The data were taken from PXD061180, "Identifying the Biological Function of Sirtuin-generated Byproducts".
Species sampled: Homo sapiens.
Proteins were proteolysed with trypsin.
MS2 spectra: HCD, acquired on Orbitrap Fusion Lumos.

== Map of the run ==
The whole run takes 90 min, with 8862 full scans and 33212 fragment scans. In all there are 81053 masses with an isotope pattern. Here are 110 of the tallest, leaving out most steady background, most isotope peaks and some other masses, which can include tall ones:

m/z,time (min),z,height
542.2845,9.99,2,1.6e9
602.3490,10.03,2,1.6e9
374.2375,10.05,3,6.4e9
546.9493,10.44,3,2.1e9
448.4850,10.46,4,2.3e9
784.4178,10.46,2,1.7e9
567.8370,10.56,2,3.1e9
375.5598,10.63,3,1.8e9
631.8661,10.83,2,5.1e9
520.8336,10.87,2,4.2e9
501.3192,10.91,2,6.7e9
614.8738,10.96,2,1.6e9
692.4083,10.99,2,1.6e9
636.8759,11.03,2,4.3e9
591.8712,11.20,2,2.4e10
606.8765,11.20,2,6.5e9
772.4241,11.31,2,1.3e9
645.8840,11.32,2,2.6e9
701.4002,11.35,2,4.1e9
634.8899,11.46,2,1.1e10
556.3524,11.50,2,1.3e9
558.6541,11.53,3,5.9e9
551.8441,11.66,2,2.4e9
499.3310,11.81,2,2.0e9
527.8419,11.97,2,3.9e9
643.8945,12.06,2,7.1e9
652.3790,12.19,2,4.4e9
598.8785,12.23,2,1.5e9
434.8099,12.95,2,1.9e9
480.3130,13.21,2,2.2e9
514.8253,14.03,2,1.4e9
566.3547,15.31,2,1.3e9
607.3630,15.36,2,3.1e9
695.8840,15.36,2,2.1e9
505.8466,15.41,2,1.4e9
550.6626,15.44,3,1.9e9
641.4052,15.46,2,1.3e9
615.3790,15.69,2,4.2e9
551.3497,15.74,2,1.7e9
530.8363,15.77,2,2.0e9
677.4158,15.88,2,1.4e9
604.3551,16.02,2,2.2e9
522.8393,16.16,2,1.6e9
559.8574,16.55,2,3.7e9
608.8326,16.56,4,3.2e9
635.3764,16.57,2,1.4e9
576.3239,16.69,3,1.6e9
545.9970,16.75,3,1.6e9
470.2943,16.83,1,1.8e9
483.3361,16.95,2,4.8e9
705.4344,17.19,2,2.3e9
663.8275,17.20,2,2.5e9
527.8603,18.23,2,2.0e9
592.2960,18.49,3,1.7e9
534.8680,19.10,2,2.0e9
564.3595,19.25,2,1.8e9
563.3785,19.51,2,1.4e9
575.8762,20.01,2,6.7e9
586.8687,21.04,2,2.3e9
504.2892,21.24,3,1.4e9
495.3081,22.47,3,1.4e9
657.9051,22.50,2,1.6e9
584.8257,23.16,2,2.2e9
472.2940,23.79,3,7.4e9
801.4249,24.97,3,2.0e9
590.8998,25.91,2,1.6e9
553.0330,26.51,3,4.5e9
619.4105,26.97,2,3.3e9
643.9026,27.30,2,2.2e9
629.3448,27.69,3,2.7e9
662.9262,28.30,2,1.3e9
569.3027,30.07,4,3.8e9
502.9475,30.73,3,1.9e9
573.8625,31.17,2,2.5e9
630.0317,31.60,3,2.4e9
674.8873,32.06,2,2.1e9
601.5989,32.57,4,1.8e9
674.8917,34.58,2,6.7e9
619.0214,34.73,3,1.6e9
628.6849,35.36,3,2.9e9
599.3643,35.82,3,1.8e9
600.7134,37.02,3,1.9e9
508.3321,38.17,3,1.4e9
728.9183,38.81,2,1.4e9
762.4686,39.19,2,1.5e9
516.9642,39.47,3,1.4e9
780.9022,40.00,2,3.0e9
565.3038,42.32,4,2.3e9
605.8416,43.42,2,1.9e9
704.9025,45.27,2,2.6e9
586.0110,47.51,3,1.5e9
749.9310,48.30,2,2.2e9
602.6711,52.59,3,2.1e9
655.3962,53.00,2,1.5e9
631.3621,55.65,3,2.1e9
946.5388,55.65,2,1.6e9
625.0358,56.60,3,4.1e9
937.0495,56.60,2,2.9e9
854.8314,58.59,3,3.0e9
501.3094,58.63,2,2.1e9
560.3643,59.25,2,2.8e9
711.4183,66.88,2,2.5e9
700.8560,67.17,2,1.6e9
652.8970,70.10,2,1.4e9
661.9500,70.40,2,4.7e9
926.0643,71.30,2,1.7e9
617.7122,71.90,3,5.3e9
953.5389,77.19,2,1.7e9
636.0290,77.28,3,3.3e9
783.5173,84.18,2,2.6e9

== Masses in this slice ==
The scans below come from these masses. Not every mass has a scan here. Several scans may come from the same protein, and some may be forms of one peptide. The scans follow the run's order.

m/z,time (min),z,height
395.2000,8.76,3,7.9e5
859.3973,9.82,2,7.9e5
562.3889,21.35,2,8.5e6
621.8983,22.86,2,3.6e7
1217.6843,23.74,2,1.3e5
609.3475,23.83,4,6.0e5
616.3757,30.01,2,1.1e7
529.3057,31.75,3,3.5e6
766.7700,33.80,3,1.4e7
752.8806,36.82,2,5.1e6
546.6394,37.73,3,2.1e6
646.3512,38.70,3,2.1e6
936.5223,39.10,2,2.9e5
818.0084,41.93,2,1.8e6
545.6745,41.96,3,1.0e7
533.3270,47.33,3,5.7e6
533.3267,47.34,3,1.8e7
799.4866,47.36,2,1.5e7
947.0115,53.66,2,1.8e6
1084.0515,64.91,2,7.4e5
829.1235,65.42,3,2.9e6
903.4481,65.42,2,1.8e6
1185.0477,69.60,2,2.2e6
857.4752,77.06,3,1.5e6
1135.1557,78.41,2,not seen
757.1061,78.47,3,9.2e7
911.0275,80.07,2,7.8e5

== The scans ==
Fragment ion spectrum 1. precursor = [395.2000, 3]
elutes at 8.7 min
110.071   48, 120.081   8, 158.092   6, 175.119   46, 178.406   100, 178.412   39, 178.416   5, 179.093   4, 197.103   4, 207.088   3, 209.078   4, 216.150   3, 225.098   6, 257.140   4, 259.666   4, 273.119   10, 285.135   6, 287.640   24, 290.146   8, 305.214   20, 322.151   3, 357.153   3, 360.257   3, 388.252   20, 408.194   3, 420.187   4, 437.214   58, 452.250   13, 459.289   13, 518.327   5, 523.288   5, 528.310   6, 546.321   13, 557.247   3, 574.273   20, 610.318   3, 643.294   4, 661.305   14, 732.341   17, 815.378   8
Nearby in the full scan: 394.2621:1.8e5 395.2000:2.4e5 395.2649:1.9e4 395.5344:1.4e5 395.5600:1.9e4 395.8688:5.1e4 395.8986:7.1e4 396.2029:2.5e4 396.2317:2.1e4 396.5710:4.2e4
Matched peaks: 175.119 = y1 | 305.214 = whole tag | 732.341 = y6 | 661.305 = y5 | 452.250 = b1 | 459.289 = b2-64 | 158.092 = y1-17 | 523.288 = b2 | 643.294 = y5-18 | 322.151 = y5-18^2+
Peptide candidates: {"[TMTpro]-M[Oxidation]AQDGWR": "90%"}

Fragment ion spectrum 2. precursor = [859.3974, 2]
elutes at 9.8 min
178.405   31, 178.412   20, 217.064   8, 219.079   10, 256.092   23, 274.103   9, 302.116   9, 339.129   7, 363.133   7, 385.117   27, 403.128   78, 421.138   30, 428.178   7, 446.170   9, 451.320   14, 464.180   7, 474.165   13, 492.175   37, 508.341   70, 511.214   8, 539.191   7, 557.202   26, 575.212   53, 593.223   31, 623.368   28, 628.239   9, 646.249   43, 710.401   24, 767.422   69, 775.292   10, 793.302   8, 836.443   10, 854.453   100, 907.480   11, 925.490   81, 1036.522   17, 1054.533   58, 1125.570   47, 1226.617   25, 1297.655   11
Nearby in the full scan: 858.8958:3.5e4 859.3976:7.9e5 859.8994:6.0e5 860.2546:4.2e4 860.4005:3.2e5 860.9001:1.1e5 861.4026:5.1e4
Matched peaks: 854.453 = y6 | 925.490 = y7 | 403.128 = b4-18 | 508.341 = y2 | 767.422 = y5 | 1054.533 = y8 | 575.212 = b6-18 | 1125.570 = y9 | 646.249 = b7-18 | 492.175 = b5 | 593.223 = b6 | 421.138 = b4 | 623.368 = y3 | 1226.617 = y10 | 710.401 = y4 | 256.092 = b3-18 | 1036.522 = y8-18 | 451.320 = y1 | 474.165 = b5-18 | 1297.655 = y11 | 907.480 = y7-18 | 836.443 = y6-18 | 219.079 = internal-M[Oxidation]A | 775.292 = b8-18 | 274.103 = b3 | 793.302 = b8 | 428.178 = b5-64 | 464.180 = a5 | 363.133 = internal-GSM[Oxidation]A
Peptide candidates: {"[Acetyl]-SGSM[Oxidation]ATAEASGSDGK[TMTpro]": "99%"}

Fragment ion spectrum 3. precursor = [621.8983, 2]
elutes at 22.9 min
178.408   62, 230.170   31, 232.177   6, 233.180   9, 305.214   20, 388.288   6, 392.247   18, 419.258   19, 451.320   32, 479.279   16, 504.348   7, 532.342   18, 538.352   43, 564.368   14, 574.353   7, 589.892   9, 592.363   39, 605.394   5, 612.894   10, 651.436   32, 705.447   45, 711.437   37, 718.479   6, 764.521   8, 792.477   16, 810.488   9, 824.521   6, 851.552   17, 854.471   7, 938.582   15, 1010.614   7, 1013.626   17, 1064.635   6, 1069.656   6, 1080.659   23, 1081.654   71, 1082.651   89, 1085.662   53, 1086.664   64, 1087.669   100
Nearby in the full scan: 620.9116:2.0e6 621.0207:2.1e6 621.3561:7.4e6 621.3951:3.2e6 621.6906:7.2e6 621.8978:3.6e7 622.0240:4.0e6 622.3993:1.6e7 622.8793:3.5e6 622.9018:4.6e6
Matched peaks: 705.447 = b4 | 538.352 = y4 | 592.363 = b3 | 651.436 = y5 | 305.214 = whole tag | 392.247 = b1 | 851.552 = y7 | 479.279 = b2 | 564.368 = a3 | 612.894 = precursor-18^2+ | 764.521 = y6 | 574.353 = b3-18
Peptide candidates: {"[TMTpro]-SSLIIHLR": "45%", "[TMTpro]-SSLLLHLR": "45%"}

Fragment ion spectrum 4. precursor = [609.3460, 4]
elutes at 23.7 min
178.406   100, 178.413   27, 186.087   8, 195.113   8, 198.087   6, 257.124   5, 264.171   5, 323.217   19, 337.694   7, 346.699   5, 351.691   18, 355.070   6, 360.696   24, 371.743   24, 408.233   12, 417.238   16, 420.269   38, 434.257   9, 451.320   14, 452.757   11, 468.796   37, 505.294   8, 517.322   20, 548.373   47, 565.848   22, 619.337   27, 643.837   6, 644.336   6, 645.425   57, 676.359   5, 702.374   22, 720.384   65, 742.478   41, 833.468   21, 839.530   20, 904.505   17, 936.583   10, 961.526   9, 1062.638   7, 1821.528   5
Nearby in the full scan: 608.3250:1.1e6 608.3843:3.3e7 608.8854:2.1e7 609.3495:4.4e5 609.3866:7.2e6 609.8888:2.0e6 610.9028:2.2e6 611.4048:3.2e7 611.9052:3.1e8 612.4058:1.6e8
Matched peaks: 720.384 = b4 | 645.425 = y3 | 548.373 = y2 | 742.478 = y4 | 420.269 = y5^2+ | 468.796 = y6^2+ | 619.337 = b3 | 371.743 = y4^2+ | 702.374 = b4-18 | 565.848 = y8^2+ | 833.468 = b5 | 839.530 = y5 | 517.322 = y7^2+ | 323.217 = y3^2+ | 904.505 = b6 | 451.320 = y1 | 936.583 = y6 | 961.526 = b7 | 434.257 = b1 | 186.087 = internal-AN | 505.294 = b2 | 195.113 = internal-PP | 257.124 = internal-AGQ
Peptide candidates: {"[TMTpro]-EANTLAGQSQPPPPPPPK[TMTpro]": "99%"}

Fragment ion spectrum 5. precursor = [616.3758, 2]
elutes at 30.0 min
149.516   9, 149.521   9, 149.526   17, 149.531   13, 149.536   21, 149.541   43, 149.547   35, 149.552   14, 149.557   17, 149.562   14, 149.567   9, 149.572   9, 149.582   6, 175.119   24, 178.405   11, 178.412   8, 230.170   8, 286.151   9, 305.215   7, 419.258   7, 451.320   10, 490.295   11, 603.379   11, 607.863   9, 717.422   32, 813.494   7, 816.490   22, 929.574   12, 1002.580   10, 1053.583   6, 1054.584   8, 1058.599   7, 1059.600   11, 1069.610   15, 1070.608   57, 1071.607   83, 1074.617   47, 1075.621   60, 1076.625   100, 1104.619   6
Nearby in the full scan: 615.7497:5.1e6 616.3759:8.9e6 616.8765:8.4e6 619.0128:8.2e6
Matched peaks: 717.422 = b4 | 175.119 = y1 | 816.490 = b5 | 929.574 = b6 | 490.295 = b2 | 603.379 = b3 | 607.863 = precursor-17^2+ | 286.151 = y2-17 | 813.494 = y7 | 305.215 = whole tag | 419.258 = b1
Peptide candidates: {"[TMTpro]-NALNVLQR": "99%"}

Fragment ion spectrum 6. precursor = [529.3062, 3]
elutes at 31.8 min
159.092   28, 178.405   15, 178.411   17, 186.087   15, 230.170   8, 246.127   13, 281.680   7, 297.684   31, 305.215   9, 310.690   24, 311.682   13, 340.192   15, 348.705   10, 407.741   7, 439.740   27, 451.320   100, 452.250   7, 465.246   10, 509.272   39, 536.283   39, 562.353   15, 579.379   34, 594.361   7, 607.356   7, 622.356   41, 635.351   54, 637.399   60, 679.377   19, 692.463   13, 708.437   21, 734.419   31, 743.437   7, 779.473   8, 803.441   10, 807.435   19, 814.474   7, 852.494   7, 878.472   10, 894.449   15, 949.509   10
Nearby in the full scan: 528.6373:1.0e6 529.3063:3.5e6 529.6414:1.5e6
Matched peaks: 451.320 = y1 | 637.399 = y2 | 622.356 = b3 | 509.272 = b2 | 159.092 = imm. W | 310.690 = y2-17^2+ | 708.437 = y3 | 807.435 = b5 | 679.377 = b4 | 186.087 = internal-GQ | 949.509 = b7 | 878.472 = b6 | 305.215 = whole tag | 779.473 = y4 | 452.250 = b1 | 743.437 = b5-64 | 814.474 = b6-64 | 594.361 = a3
Peptide candidates: {"[TMTpro]-M[Oxidation]GLGQAAWK[TMTpro]": "99%"}

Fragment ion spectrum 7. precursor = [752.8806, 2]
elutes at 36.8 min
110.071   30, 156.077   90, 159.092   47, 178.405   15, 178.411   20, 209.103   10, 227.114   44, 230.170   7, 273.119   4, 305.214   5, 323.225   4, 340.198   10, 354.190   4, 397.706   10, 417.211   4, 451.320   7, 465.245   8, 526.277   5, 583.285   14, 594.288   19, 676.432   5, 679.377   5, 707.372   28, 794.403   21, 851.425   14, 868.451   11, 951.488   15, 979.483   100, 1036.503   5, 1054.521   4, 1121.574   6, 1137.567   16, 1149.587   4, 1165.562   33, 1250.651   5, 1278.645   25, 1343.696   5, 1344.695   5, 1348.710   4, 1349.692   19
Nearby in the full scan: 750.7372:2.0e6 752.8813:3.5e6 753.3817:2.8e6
Matched peaks: 979.483 = b6 | 156.077 = y1 | 159.092 = imm. W | 227.114 = y2 | 1165.562 = b7 | 110.071 = imm. H | 707.372 = b3 | 1278.645 = b8 | 794.403 = b4 | 1349.692 = b9 | 594.288 = b2 | 1137.567 = a7 | 951.488 = a6 | 851.425 = b5 | 340.198 = y3 | 209.103 = y2-18 | 465.245 = b1 | 305.214 = whole tag | 526.277 = y4 | 1250.651 = a8 | 679.377 = a3 | 273.119 = internal-SGQ
Peptide candidates: {"[TMTpro]-C[Carbamidomethyl]ELSGQWLAH": "99%"}

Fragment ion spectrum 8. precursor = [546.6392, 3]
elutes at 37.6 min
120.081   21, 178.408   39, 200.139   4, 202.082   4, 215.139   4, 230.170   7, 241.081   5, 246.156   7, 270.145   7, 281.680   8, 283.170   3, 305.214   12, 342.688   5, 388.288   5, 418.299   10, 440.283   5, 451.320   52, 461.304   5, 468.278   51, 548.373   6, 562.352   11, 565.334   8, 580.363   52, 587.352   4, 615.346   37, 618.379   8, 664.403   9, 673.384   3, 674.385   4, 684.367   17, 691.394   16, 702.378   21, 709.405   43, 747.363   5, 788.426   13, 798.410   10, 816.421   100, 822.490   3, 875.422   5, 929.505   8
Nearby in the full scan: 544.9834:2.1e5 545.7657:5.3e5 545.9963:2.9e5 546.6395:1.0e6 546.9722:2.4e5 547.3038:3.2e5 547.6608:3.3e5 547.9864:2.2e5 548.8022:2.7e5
Matched peaks: 816.421 = b4 | 451.320 = y1 | 580.363 = y2 | 468.278 = b1 | 709.405 = y3 | 615.346 = b2 | 120.081 = imm. F | 702.378 = b3 | 684.367 = b3-18 | 691.394 = y3-18 | 788.426 = a4 | 305.214 = whole tag | 562.352 = y2-18 | 798.410 = b4-18 | 281.680 = y2-18^2+ | 929.505 = b5 | 440.283 = a1 | 202.082 = internal-SN | 587.352 = a2 | 674.385 = a3 | 822.490 = y4
Peptide candidates: {"[TMTpro]-YFSNIEEK[TMTpro]": "99%"}

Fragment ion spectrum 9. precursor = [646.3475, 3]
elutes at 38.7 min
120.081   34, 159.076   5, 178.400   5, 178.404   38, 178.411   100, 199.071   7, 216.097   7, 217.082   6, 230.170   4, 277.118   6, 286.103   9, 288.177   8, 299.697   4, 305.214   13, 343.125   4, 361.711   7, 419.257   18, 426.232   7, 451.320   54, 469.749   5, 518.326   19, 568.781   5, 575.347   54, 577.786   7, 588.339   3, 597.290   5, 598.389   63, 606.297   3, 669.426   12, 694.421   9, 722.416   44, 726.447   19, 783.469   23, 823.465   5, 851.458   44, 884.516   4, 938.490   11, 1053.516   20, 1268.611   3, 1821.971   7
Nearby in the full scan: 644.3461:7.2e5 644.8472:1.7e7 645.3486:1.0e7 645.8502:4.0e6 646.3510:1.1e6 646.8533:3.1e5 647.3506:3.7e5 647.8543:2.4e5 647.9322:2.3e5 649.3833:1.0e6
Matched peaks: 598.389 = y2 | 575.347 = b3 | 451.320 = y1 | 722.416 = b4 | 851.458 = b5 | 120.081 = imm. F | 783.469 = y5 | 1053.516 = b7 | 726.447 = y4 | 518.326 = b2 | 419.257 = b1 | 305.214 = whole tag | 669.426 = y3 | 938.490 = b6 | 694.421 = a4 | 216.097 = internal-TGG | 199.071 = internal-ES-18 | 217.082 = internal-ES | 277.118 = internal-FE | 823.465 = a5 | 159.076 = internal-TG | 884.516 = y6 | 299.697 = y2^2+ | 1268.611 = b10
Peptide candidates: {"[TMTpro]-NVGFESDTGGAFK[TMTpro]": "99%"}

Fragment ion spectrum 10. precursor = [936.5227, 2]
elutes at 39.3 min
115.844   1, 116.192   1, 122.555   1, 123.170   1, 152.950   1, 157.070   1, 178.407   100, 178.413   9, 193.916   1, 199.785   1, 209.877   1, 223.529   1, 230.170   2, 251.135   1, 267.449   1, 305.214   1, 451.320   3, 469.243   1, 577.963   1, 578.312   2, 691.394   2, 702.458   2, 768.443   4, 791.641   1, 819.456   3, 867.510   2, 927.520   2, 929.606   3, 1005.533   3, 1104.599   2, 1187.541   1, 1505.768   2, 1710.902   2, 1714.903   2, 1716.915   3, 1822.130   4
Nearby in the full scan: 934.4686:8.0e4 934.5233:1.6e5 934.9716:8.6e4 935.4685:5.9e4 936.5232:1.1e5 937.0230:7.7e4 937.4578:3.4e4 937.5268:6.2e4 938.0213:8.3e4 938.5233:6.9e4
Matched peaks: 768.443 = y4 | 819.456 = b5 | 451.320 = y1 | 1005.533 = b6 | 1104.599 = b7 | 578.312 = b3 | 927.520 = precursor-18^2+ | 867.510 = y5 | 691.394 = b4 | 305.214 = whole tag
Peptide candidates: {"[TMTpro]-SGEIQWVSTEK[TMTpro]": "90%"}

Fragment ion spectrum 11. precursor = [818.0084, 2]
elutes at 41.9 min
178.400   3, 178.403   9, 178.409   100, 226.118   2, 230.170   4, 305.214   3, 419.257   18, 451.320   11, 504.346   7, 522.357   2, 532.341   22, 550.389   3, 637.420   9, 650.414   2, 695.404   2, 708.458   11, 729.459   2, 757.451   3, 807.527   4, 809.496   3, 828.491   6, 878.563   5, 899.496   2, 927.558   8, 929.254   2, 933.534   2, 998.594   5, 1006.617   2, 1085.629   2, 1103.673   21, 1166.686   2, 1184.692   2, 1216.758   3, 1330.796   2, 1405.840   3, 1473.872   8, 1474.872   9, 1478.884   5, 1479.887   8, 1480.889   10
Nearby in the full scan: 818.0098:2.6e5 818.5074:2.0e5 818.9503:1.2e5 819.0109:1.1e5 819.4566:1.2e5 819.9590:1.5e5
Matched peaks: 532.341 = b2 | 1103.673 = y8 | 419.257 = b1 | 451.320 = y1 | 708.458 = y4 | 637.420 = y3 | 927.558 = b6 | 504.346 = a2 | 828.491 = b5 | 998.594 = b7 | 878.563 = y6 | 807.527 = y5 | 550.389 = y2 | 757.451 = b4 | 1216.758 = y9 | 305.214 = whole tag | 809.496 = precursor-17^2+ | 729.459 = a4 | 1184.692 = b9 | 226.118 = internal-PQ | 1085.629 = b8 | 1166.686 = b9-18 | 1006.617 = y7
Peptide candidates: {"[TMTpro]-NLPQAVASVK[TMTpro]": "99%"}

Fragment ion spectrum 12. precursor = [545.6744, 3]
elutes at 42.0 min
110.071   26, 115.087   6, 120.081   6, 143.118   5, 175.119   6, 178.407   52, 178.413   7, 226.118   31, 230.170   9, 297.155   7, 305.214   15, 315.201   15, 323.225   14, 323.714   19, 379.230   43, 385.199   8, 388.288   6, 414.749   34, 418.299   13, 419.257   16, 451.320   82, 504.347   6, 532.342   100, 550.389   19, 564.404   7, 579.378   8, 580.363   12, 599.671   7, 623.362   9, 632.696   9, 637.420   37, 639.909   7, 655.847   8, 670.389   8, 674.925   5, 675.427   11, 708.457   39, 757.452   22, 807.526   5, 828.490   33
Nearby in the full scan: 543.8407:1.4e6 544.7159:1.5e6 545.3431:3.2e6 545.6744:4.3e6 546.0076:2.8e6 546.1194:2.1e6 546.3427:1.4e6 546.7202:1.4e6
Same neutral mass as scan 11, in a different charge state and at about the same time. Recurring here: that scan's b2, b4, b5, y1, y2, y3, y4 and y5.
Matched peaks: 532.342 = b2 | 451.320 = y1 | 708.457 = y4 | 637.420 = y3 | 828.490 = b5 | 226.118 = internal-PQ | 757.452 = b4 | 550.389 = y2 | 419.257 = b1 | 305.214 = whole tag | 297.155 = internal-PQA | 504.347 = a2 | 807.526 = y5
Peptide candidates: {"[TMTpro]-NLPQAVASVK[TMTpro]": "99%"}

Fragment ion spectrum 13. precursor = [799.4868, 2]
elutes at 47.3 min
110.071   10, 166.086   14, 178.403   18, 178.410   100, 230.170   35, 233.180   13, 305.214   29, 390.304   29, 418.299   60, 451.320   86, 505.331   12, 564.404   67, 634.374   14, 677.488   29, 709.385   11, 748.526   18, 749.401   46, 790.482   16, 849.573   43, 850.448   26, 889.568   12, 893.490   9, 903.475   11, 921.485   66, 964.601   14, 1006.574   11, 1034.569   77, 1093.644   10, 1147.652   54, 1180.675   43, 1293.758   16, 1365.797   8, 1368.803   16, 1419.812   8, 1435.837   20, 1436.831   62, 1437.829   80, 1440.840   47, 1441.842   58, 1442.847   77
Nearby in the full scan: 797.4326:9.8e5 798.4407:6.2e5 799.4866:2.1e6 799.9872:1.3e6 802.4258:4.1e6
Matched peaks: 451.320 = y1 | 1034.569 = b7 | 564.404 = y2 | 921.485 = b6 | 418.299 = b1 | 1147.652 = b8 | 749.401 = b4 | 1180.675 = y8 | 849.573 = y5 | 305.214 = whole tag | 677.488 = y3 | 390.304 = a1 | 850.448 = b5 | 748.526 = y4 | 790.482 = precursor-18^2+ | 964.601 = y6 | 634.374 = b3 | 505.331 = b2 | 1006.574 = a7 | 903.475 = b6-18 | 1093.644 = y7 | 893.490 = a6
Peptide candidates: {"[TMTpro]-ISEDTAILK[TMTpro]": "99%"}

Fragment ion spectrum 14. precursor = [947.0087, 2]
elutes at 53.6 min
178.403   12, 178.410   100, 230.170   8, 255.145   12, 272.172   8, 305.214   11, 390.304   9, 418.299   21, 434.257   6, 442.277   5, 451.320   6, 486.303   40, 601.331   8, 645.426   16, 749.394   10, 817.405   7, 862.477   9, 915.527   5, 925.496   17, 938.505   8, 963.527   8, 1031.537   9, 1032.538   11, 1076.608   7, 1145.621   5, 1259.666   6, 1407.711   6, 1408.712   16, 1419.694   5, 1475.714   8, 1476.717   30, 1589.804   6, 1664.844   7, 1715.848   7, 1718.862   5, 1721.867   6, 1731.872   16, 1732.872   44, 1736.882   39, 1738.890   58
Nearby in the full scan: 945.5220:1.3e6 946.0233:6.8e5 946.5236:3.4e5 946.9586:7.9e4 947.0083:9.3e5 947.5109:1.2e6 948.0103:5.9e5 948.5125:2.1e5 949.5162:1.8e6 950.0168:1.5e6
Matched peaks: 486.303 = y4 | 418.299 = b1 | 255.145 = y2-17 | 1032.538 = y9 isotope | 305.214 = whole tag | 749.394 = b4 | 390.304 = a1 | 862.477 = b5 | 1031.537 = y9 | 601.331 = y5 | 272.172 = y2 | 1475.714 = y13 | 963.527 = b6 | 1076.608 = b7 | 817.405 = y7 | 1407.711 = b10 | 1145.621 = b8-18
Peptide candidates: {"[TMTpro]-LGC[Carbamidomethyl]NITISEDITPR": "99%"}

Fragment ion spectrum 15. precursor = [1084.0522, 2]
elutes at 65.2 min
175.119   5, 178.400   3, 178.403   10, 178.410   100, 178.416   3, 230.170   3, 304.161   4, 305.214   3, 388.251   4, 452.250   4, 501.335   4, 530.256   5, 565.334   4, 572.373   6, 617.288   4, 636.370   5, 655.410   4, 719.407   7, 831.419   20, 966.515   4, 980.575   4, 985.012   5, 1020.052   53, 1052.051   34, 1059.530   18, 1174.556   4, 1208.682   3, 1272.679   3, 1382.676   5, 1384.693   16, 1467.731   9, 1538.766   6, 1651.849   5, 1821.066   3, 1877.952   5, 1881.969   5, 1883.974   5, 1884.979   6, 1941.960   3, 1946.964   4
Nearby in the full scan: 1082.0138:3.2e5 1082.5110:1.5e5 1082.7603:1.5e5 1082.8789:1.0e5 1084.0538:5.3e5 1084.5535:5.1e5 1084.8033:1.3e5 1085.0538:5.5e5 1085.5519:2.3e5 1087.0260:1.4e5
Matched peaks: 1052.051 = precursor-64^2+ | 831.419 = y7 | 1059.530 = y9 | 1384.693 = y12 | 1467.731 = y13-64 | 719.407 = b4-64 | 1538.766 = y14-64 | 572.373 = b3-64 | 530.256 = y4 | 1651.849 = y15-64 | 175.119 = y1 | 636.370 = b3 | 617.288 = y5 | 452.250 = b1 | 304.161 = y2 | 1174.556 = y10 | 565.334 = b2 | 501.335 = b2-64 | 1272.679 = b9-64 | 305.214 = whole tag
Peptide candidates: {"[TMTpro]-M[Oxidation]LAM[Oxidation]PIDLDTLSPEER": "99%"}

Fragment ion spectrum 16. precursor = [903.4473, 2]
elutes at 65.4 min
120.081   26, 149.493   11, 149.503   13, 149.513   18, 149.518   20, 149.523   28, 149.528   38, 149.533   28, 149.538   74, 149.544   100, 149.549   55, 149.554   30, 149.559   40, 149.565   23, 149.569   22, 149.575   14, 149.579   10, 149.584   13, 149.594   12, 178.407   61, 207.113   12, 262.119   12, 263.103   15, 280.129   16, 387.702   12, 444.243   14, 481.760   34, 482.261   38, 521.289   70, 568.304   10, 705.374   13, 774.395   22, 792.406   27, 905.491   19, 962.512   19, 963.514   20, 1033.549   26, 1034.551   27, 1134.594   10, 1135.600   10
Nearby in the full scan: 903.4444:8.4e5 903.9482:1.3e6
Matched peaks: 521.289 = b2 | 792.406 = b5 | 1034.551 = b8 isotope | 120.081 = imm. F | 1033.549 = b8 | 774.395 = b5-18 | 963.514 = b7 isotope | 962.512 = b7 | 905.491 = b6 | 280.129 = y2 | 263.103 = y2-17 | 705.374 = b4 | 262.119 = y2-18 | 1135.600 = b9 isotope | 1134.594 = b9
Peptide candidates: {"[TMTpro]-TDPSSLGATSASFNF": "99%"}

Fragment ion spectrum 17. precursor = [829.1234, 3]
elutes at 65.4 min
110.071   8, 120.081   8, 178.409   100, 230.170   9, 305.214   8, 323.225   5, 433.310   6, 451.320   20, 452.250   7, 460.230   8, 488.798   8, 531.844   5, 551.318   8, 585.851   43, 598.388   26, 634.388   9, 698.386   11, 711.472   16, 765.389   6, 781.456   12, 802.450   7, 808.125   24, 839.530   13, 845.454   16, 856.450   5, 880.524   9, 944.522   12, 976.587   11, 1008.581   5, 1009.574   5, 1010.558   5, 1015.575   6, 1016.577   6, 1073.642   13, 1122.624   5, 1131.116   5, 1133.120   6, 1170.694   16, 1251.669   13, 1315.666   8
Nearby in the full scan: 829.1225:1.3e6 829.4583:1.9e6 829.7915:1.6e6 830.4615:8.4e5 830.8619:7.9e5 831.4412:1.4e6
Matched peaks: 585.851 = y7^2+ | 598.388 = y2 | 451.320 = y1 | 1170.694 = y7 | 711.472 = y3 | 845.454 = b4 | 839.530 = y4 | 1073.642 = y6 | 1251.669 = b8-64 | 944.522 = b5 | 781.456 = b4-64 | 976.587 = y5 | 698.386 = b3 | 880.524 = b5-64 | 634.388 = b3-64 | 1315.666 = b8 | 120.081 = imm. F | 305.214 = whole tag | 551.318 = b2 | 110.071 = imm. H | 488.798 = y5^2+ | 460.230 = internal-PPHQ | 452.250 = b1 | 433.310 = y1-18 | 1008.581 = b6-64 | 1122.624 = b7-64
Peptide candidates: {"[TMTpro]-M[Oxidation]VFFVQNEPPHQIFK[TMTpro]": "99%"}

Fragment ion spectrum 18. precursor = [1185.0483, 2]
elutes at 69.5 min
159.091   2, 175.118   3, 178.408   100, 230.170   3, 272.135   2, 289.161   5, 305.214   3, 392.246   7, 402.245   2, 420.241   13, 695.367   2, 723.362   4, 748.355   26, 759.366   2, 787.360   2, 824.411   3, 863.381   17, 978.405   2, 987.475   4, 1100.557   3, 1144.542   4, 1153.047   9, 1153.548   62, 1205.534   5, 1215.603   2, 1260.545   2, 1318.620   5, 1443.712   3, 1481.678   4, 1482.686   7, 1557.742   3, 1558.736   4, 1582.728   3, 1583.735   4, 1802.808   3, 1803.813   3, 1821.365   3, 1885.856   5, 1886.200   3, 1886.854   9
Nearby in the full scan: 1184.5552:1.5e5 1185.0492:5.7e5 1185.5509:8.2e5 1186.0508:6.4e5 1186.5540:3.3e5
Matched peaks: 748.355 = y6 | 863.381 = y7 | 420.241 = b1 | 1153.047 = precursor-64^2+ | 1886.854 = y16-64 isotope | 1482.686 = y12 isotope | 392.246 = a1 | 1885.856 = y16-64 | 289.161 = y3 | 1205.534 = y10 | 1318.620 = y11 | 1583.735 = y13 isotope | 1481.678 = y12 | 1558.736 = b11-64 isotope | 987.475 = b6-64 | 723.362 = b4-64 | 175.118 = y1 | 1803.813 = y15 isotope | 305.214 = whole tag | 1100.557 = b7-64 | 1582.728 = y13 | 824.411 = b5-64 | 1802.808 = y15 | 1557.742 = b11-64 | 159.091 = imm. W | 759.366 = a4 | 787.360 = b4 | 978.405 = y8 | 402.245 = y4 | 272.135 = y3-17
Peptide candidates: {"[TMTpro]-DM[Oxidation]GYTYLNIDDC[Carbamidomethyl]WIGGR": "99%"}

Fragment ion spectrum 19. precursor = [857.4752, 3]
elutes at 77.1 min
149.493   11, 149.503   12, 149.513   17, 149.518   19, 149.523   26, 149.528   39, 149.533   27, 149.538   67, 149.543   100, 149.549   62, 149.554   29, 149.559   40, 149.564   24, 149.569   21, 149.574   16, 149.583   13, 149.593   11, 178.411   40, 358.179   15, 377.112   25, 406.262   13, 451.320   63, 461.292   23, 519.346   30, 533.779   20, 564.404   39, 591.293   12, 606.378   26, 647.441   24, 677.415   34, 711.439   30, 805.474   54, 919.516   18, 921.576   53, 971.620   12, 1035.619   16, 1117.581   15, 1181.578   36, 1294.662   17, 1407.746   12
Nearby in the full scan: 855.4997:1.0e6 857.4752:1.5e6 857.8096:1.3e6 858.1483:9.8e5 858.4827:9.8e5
Matched peaks: 451.320 = y1 | 805.474 = b5 | 921.576 = y5 | 564.404 = y2 | 1181.578 = b8 | 677.415 = b4 | 519.346 = b2 | 711.439 = y3 | 606.378 = b3 | 377.112 = internal-NM[Oxidation]D | 647.441 = y3-64 | 461.292 = y5^2+ | 919.516 = b6 | 1294.662 = b9 | 1035.619 = y6 | 1117.581 = b8-64 | 358.179 = internal-PLM[Oxidation] | 406.262 = b1 | 971.620 = y6-64 | 1407.746 = b10
Peptide candidates: {"[TMTpro]-TISAQNM[Oxidation]DILQNPLM[Oxidation]IK[TMTpro]": "99%"}

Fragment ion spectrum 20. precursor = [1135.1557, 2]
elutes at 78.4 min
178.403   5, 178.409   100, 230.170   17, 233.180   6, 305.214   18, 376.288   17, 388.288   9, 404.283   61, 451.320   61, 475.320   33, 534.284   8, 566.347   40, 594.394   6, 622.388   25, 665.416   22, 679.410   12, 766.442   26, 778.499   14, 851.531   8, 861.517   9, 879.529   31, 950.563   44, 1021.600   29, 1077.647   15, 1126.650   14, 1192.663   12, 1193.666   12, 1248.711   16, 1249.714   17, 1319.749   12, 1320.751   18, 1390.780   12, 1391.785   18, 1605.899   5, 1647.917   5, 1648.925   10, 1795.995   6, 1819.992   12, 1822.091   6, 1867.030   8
Matched peaks: 404.283 = b1 | 451.320 = y1 | 950.563 = b7 | 566.347 = y2 | 475.320 = b2 | 879.529 = b6 | 1021.600 = b8 | 766.442 = b5 | 622.388 = b3 | 665.416 = y3 | 305.214 = whole tag | 1320.751 = y10 isotope | 376.288 = a1 | 1249.714 = y9 isotope | 1248.711 = y9 | 1077.647 = y7 | 1126.650 = precursor-17^2+ | 778.499 = y4 | 1319.749 = y10 | 679.410 = b4 | 1193.666 = b10 isotope | 1192.663 = b10 | 861.517 = b6-18 | 851.531 = a6 | 594.394 = a3 | 1647.917 = y14
Peptide candidates: {"[TMTpro]-VAFGSLAANGPTTLVDK[TMTpro]": "99%"}

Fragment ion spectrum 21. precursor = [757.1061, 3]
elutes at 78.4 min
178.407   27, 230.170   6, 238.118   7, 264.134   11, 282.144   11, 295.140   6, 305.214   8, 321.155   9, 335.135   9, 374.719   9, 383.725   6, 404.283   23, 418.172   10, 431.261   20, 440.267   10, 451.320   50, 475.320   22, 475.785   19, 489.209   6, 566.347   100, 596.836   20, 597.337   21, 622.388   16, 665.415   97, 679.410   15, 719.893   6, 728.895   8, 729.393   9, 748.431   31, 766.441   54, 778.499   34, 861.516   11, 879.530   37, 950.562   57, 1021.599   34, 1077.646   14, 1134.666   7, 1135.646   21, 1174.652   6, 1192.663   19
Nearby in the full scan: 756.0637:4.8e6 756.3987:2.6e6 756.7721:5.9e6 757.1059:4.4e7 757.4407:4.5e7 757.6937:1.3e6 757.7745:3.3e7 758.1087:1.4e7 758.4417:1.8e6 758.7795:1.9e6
The same neutral mass as scan 20, in a different charge state and at about the same time. Recurring here: scan 20's b7, b8, b10, y1, y2, y3, y4 and y7.
Matched peaks: 566.347 = y2 | 665.415 = y3 | 950.562 = b7 | 766.441 = b5 | 451.320 = y1 | 879.530 = b6 | 778.499 = y4 | 1021.599 = b8 | 748.431 = b5-18 | 404.283 = b1 | 475.320 = b2 | 1135.646 = b9 | 1192.663 = b10 | 622.388 = b3 | 679.410 = b4 | 1077.646 = y7 | 861.516 = b6-18 | 305.214 = whole tag | 1134.666 = y8 | 1174.652 = b10-18
Peptide candidates: {"[TMTpro]-VAFGSLAANGPTTLVDK[TMTpro]": "99%"}

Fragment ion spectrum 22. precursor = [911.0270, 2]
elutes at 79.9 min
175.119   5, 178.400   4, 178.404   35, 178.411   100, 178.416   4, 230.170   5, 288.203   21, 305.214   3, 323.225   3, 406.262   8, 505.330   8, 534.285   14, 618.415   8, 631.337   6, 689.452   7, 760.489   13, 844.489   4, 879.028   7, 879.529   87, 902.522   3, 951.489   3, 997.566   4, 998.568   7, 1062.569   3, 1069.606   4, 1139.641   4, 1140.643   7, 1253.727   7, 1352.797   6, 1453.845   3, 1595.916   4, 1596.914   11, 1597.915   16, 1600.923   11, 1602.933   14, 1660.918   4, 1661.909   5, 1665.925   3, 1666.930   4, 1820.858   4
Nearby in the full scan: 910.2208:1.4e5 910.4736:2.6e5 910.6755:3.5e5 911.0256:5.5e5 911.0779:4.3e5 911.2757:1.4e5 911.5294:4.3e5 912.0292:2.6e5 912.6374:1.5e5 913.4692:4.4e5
Matched peaks: 288.203 = y2 | 760.489 = b5 | 505.330 = b2 | 406.262 = b1 | 618.415 = b3 | 689.452 = b4 | 879.028 = precursor-64^2+ | 175.119 = y1 | 997.566 = y9-64 | 1139.641 = y11-64 | 305.214 = whole tag | 902.522 = precursor-17^2+
Peptide candidates: {"[TMTpro]-TVLAAPLLM[Oxidation]STDLR": "98%"}

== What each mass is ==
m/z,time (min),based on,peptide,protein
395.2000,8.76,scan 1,[TMTpro]-M[Oxidation]AQDGWR,NAGA
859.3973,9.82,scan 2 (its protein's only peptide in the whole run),[Acetyl]-SGSM[Oxidation]ATAEASGSDGK[TMTpro],CYB5B (rests on one peptide)
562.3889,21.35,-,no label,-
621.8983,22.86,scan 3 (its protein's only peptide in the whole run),[TMTpro]-SSLIIHLR (I or L uncertain),SPATA31G1 (or a close relative) (rests on one peptide)
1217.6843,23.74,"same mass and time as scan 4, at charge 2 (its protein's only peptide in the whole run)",[TMTpro]-EANTLAGQSQPPPPPPPK[TMTpro],RC3H1 (rests on one peptide)
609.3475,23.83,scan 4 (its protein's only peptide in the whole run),[TMTpro]-EANTLAGQSQPPPPPPPK[TMTpro],RC3H1 (rests on one peptide)
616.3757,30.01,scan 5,[TMTpro]-NALNVLQR,EXOC2
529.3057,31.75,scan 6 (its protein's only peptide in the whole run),[TMTpro]-M[Oxidation]GLGQAAWK[TMTpro],FAH (rests on one peptide)
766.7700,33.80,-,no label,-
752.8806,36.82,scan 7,[TMTpro]-C[Carbamidomethyl]ELSGQWLAH,EXOC2
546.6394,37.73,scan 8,[TMTpro]-YFSNIEEK[TMTpro],HSCB
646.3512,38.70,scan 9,[TMTpro]-NVGFESDTGGAFK[TMTpro],NUP50
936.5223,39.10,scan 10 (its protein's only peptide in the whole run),[TMTpro]-SGEIQWVSTEK[TMTpro],WAPL (rests on one peptide)
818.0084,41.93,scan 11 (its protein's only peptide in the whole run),[TMTpro]-NLPQAVASVK[TMTpro],PIKFYVE (rests on one peptide)
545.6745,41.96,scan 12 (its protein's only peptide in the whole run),[TMTpro]-NLPQAVASVK[TMTpro],PIKFYVE (rests on one peptide)
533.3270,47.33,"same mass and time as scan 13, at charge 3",[TMTpro]-ISEDTAILK[TMTpro],KIAA0319L
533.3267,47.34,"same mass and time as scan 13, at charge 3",[TMTpro]-ISEDTAILK[TMTpro],KIAA0319L
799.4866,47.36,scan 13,[TMTpro]-ISEDTAILK[TMTpro],KIAA0319L
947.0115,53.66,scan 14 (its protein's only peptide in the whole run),[TMTpro]-LGC[Carbamidomethyl]NITISEDITPR,STAMBPL1 (rests on one peptide)
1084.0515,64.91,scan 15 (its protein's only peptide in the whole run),[TMTpro]-M[Oxidation]LAM[Oxidation]PIDLDTLSPEER,MRPL55 (rests on one peptide)
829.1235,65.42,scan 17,[TMTpro]-M[Oxidation]VFFVQNEPPHQIFK[TMTpro],KIAA0319L
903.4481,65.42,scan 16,[TMTpro]-TDPSSLGATSASFNF,NUP50
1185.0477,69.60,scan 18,[TMTpro]-DM[Oxidation]GYTYLNIDDC[Carbamidomethyl]WIGGR,NAGA
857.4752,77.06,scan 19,[TMTpro]-TISAQNM[Oxidation]DILQNPLM[Oxidation]IK[TMTpro],NAGA
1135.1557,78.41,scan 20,[TMTpro]-VAFGSLAANGPTTLVDK[TMTpro],NUP50
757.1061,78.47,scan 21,[TMTpro]-VAFGSLAANGPTTLVDK[TMTpro],NUP50
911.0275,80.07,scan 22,[TMTpro]-TVLAAPLLM[Oxidation]STDLR,NAGA

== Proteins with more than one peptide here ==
- Scans 1, 18, 19 and 22: 4 peptides of Alpha-N-acetylgalactosaminidase (NAGA, P17050). These scans cover residues 62-85 and 274-304 of its 411 residues.
- Scans 5 and 7: 2 peptides of Exocyst complex component 2 (EXOC2, Q96KP1). These scans cover residues 272-279 and 541-550 of its 924 residues.
- Scans 9, 16, 20 and 21: 3 peptides of Nuclear pore complex protein Nup50 (NUP50, Q9UKX7). These scans cover residues 47-59, 111-127 and 259-273 of its 468 residues.
- Scans 13 and 17: 2 peptides of Dyslexia-associated protein KIAA0319-like protein (KIAA0319L, Q8IZA0). These scans cover residues 456-464 and 841-855 of its 1049 residues.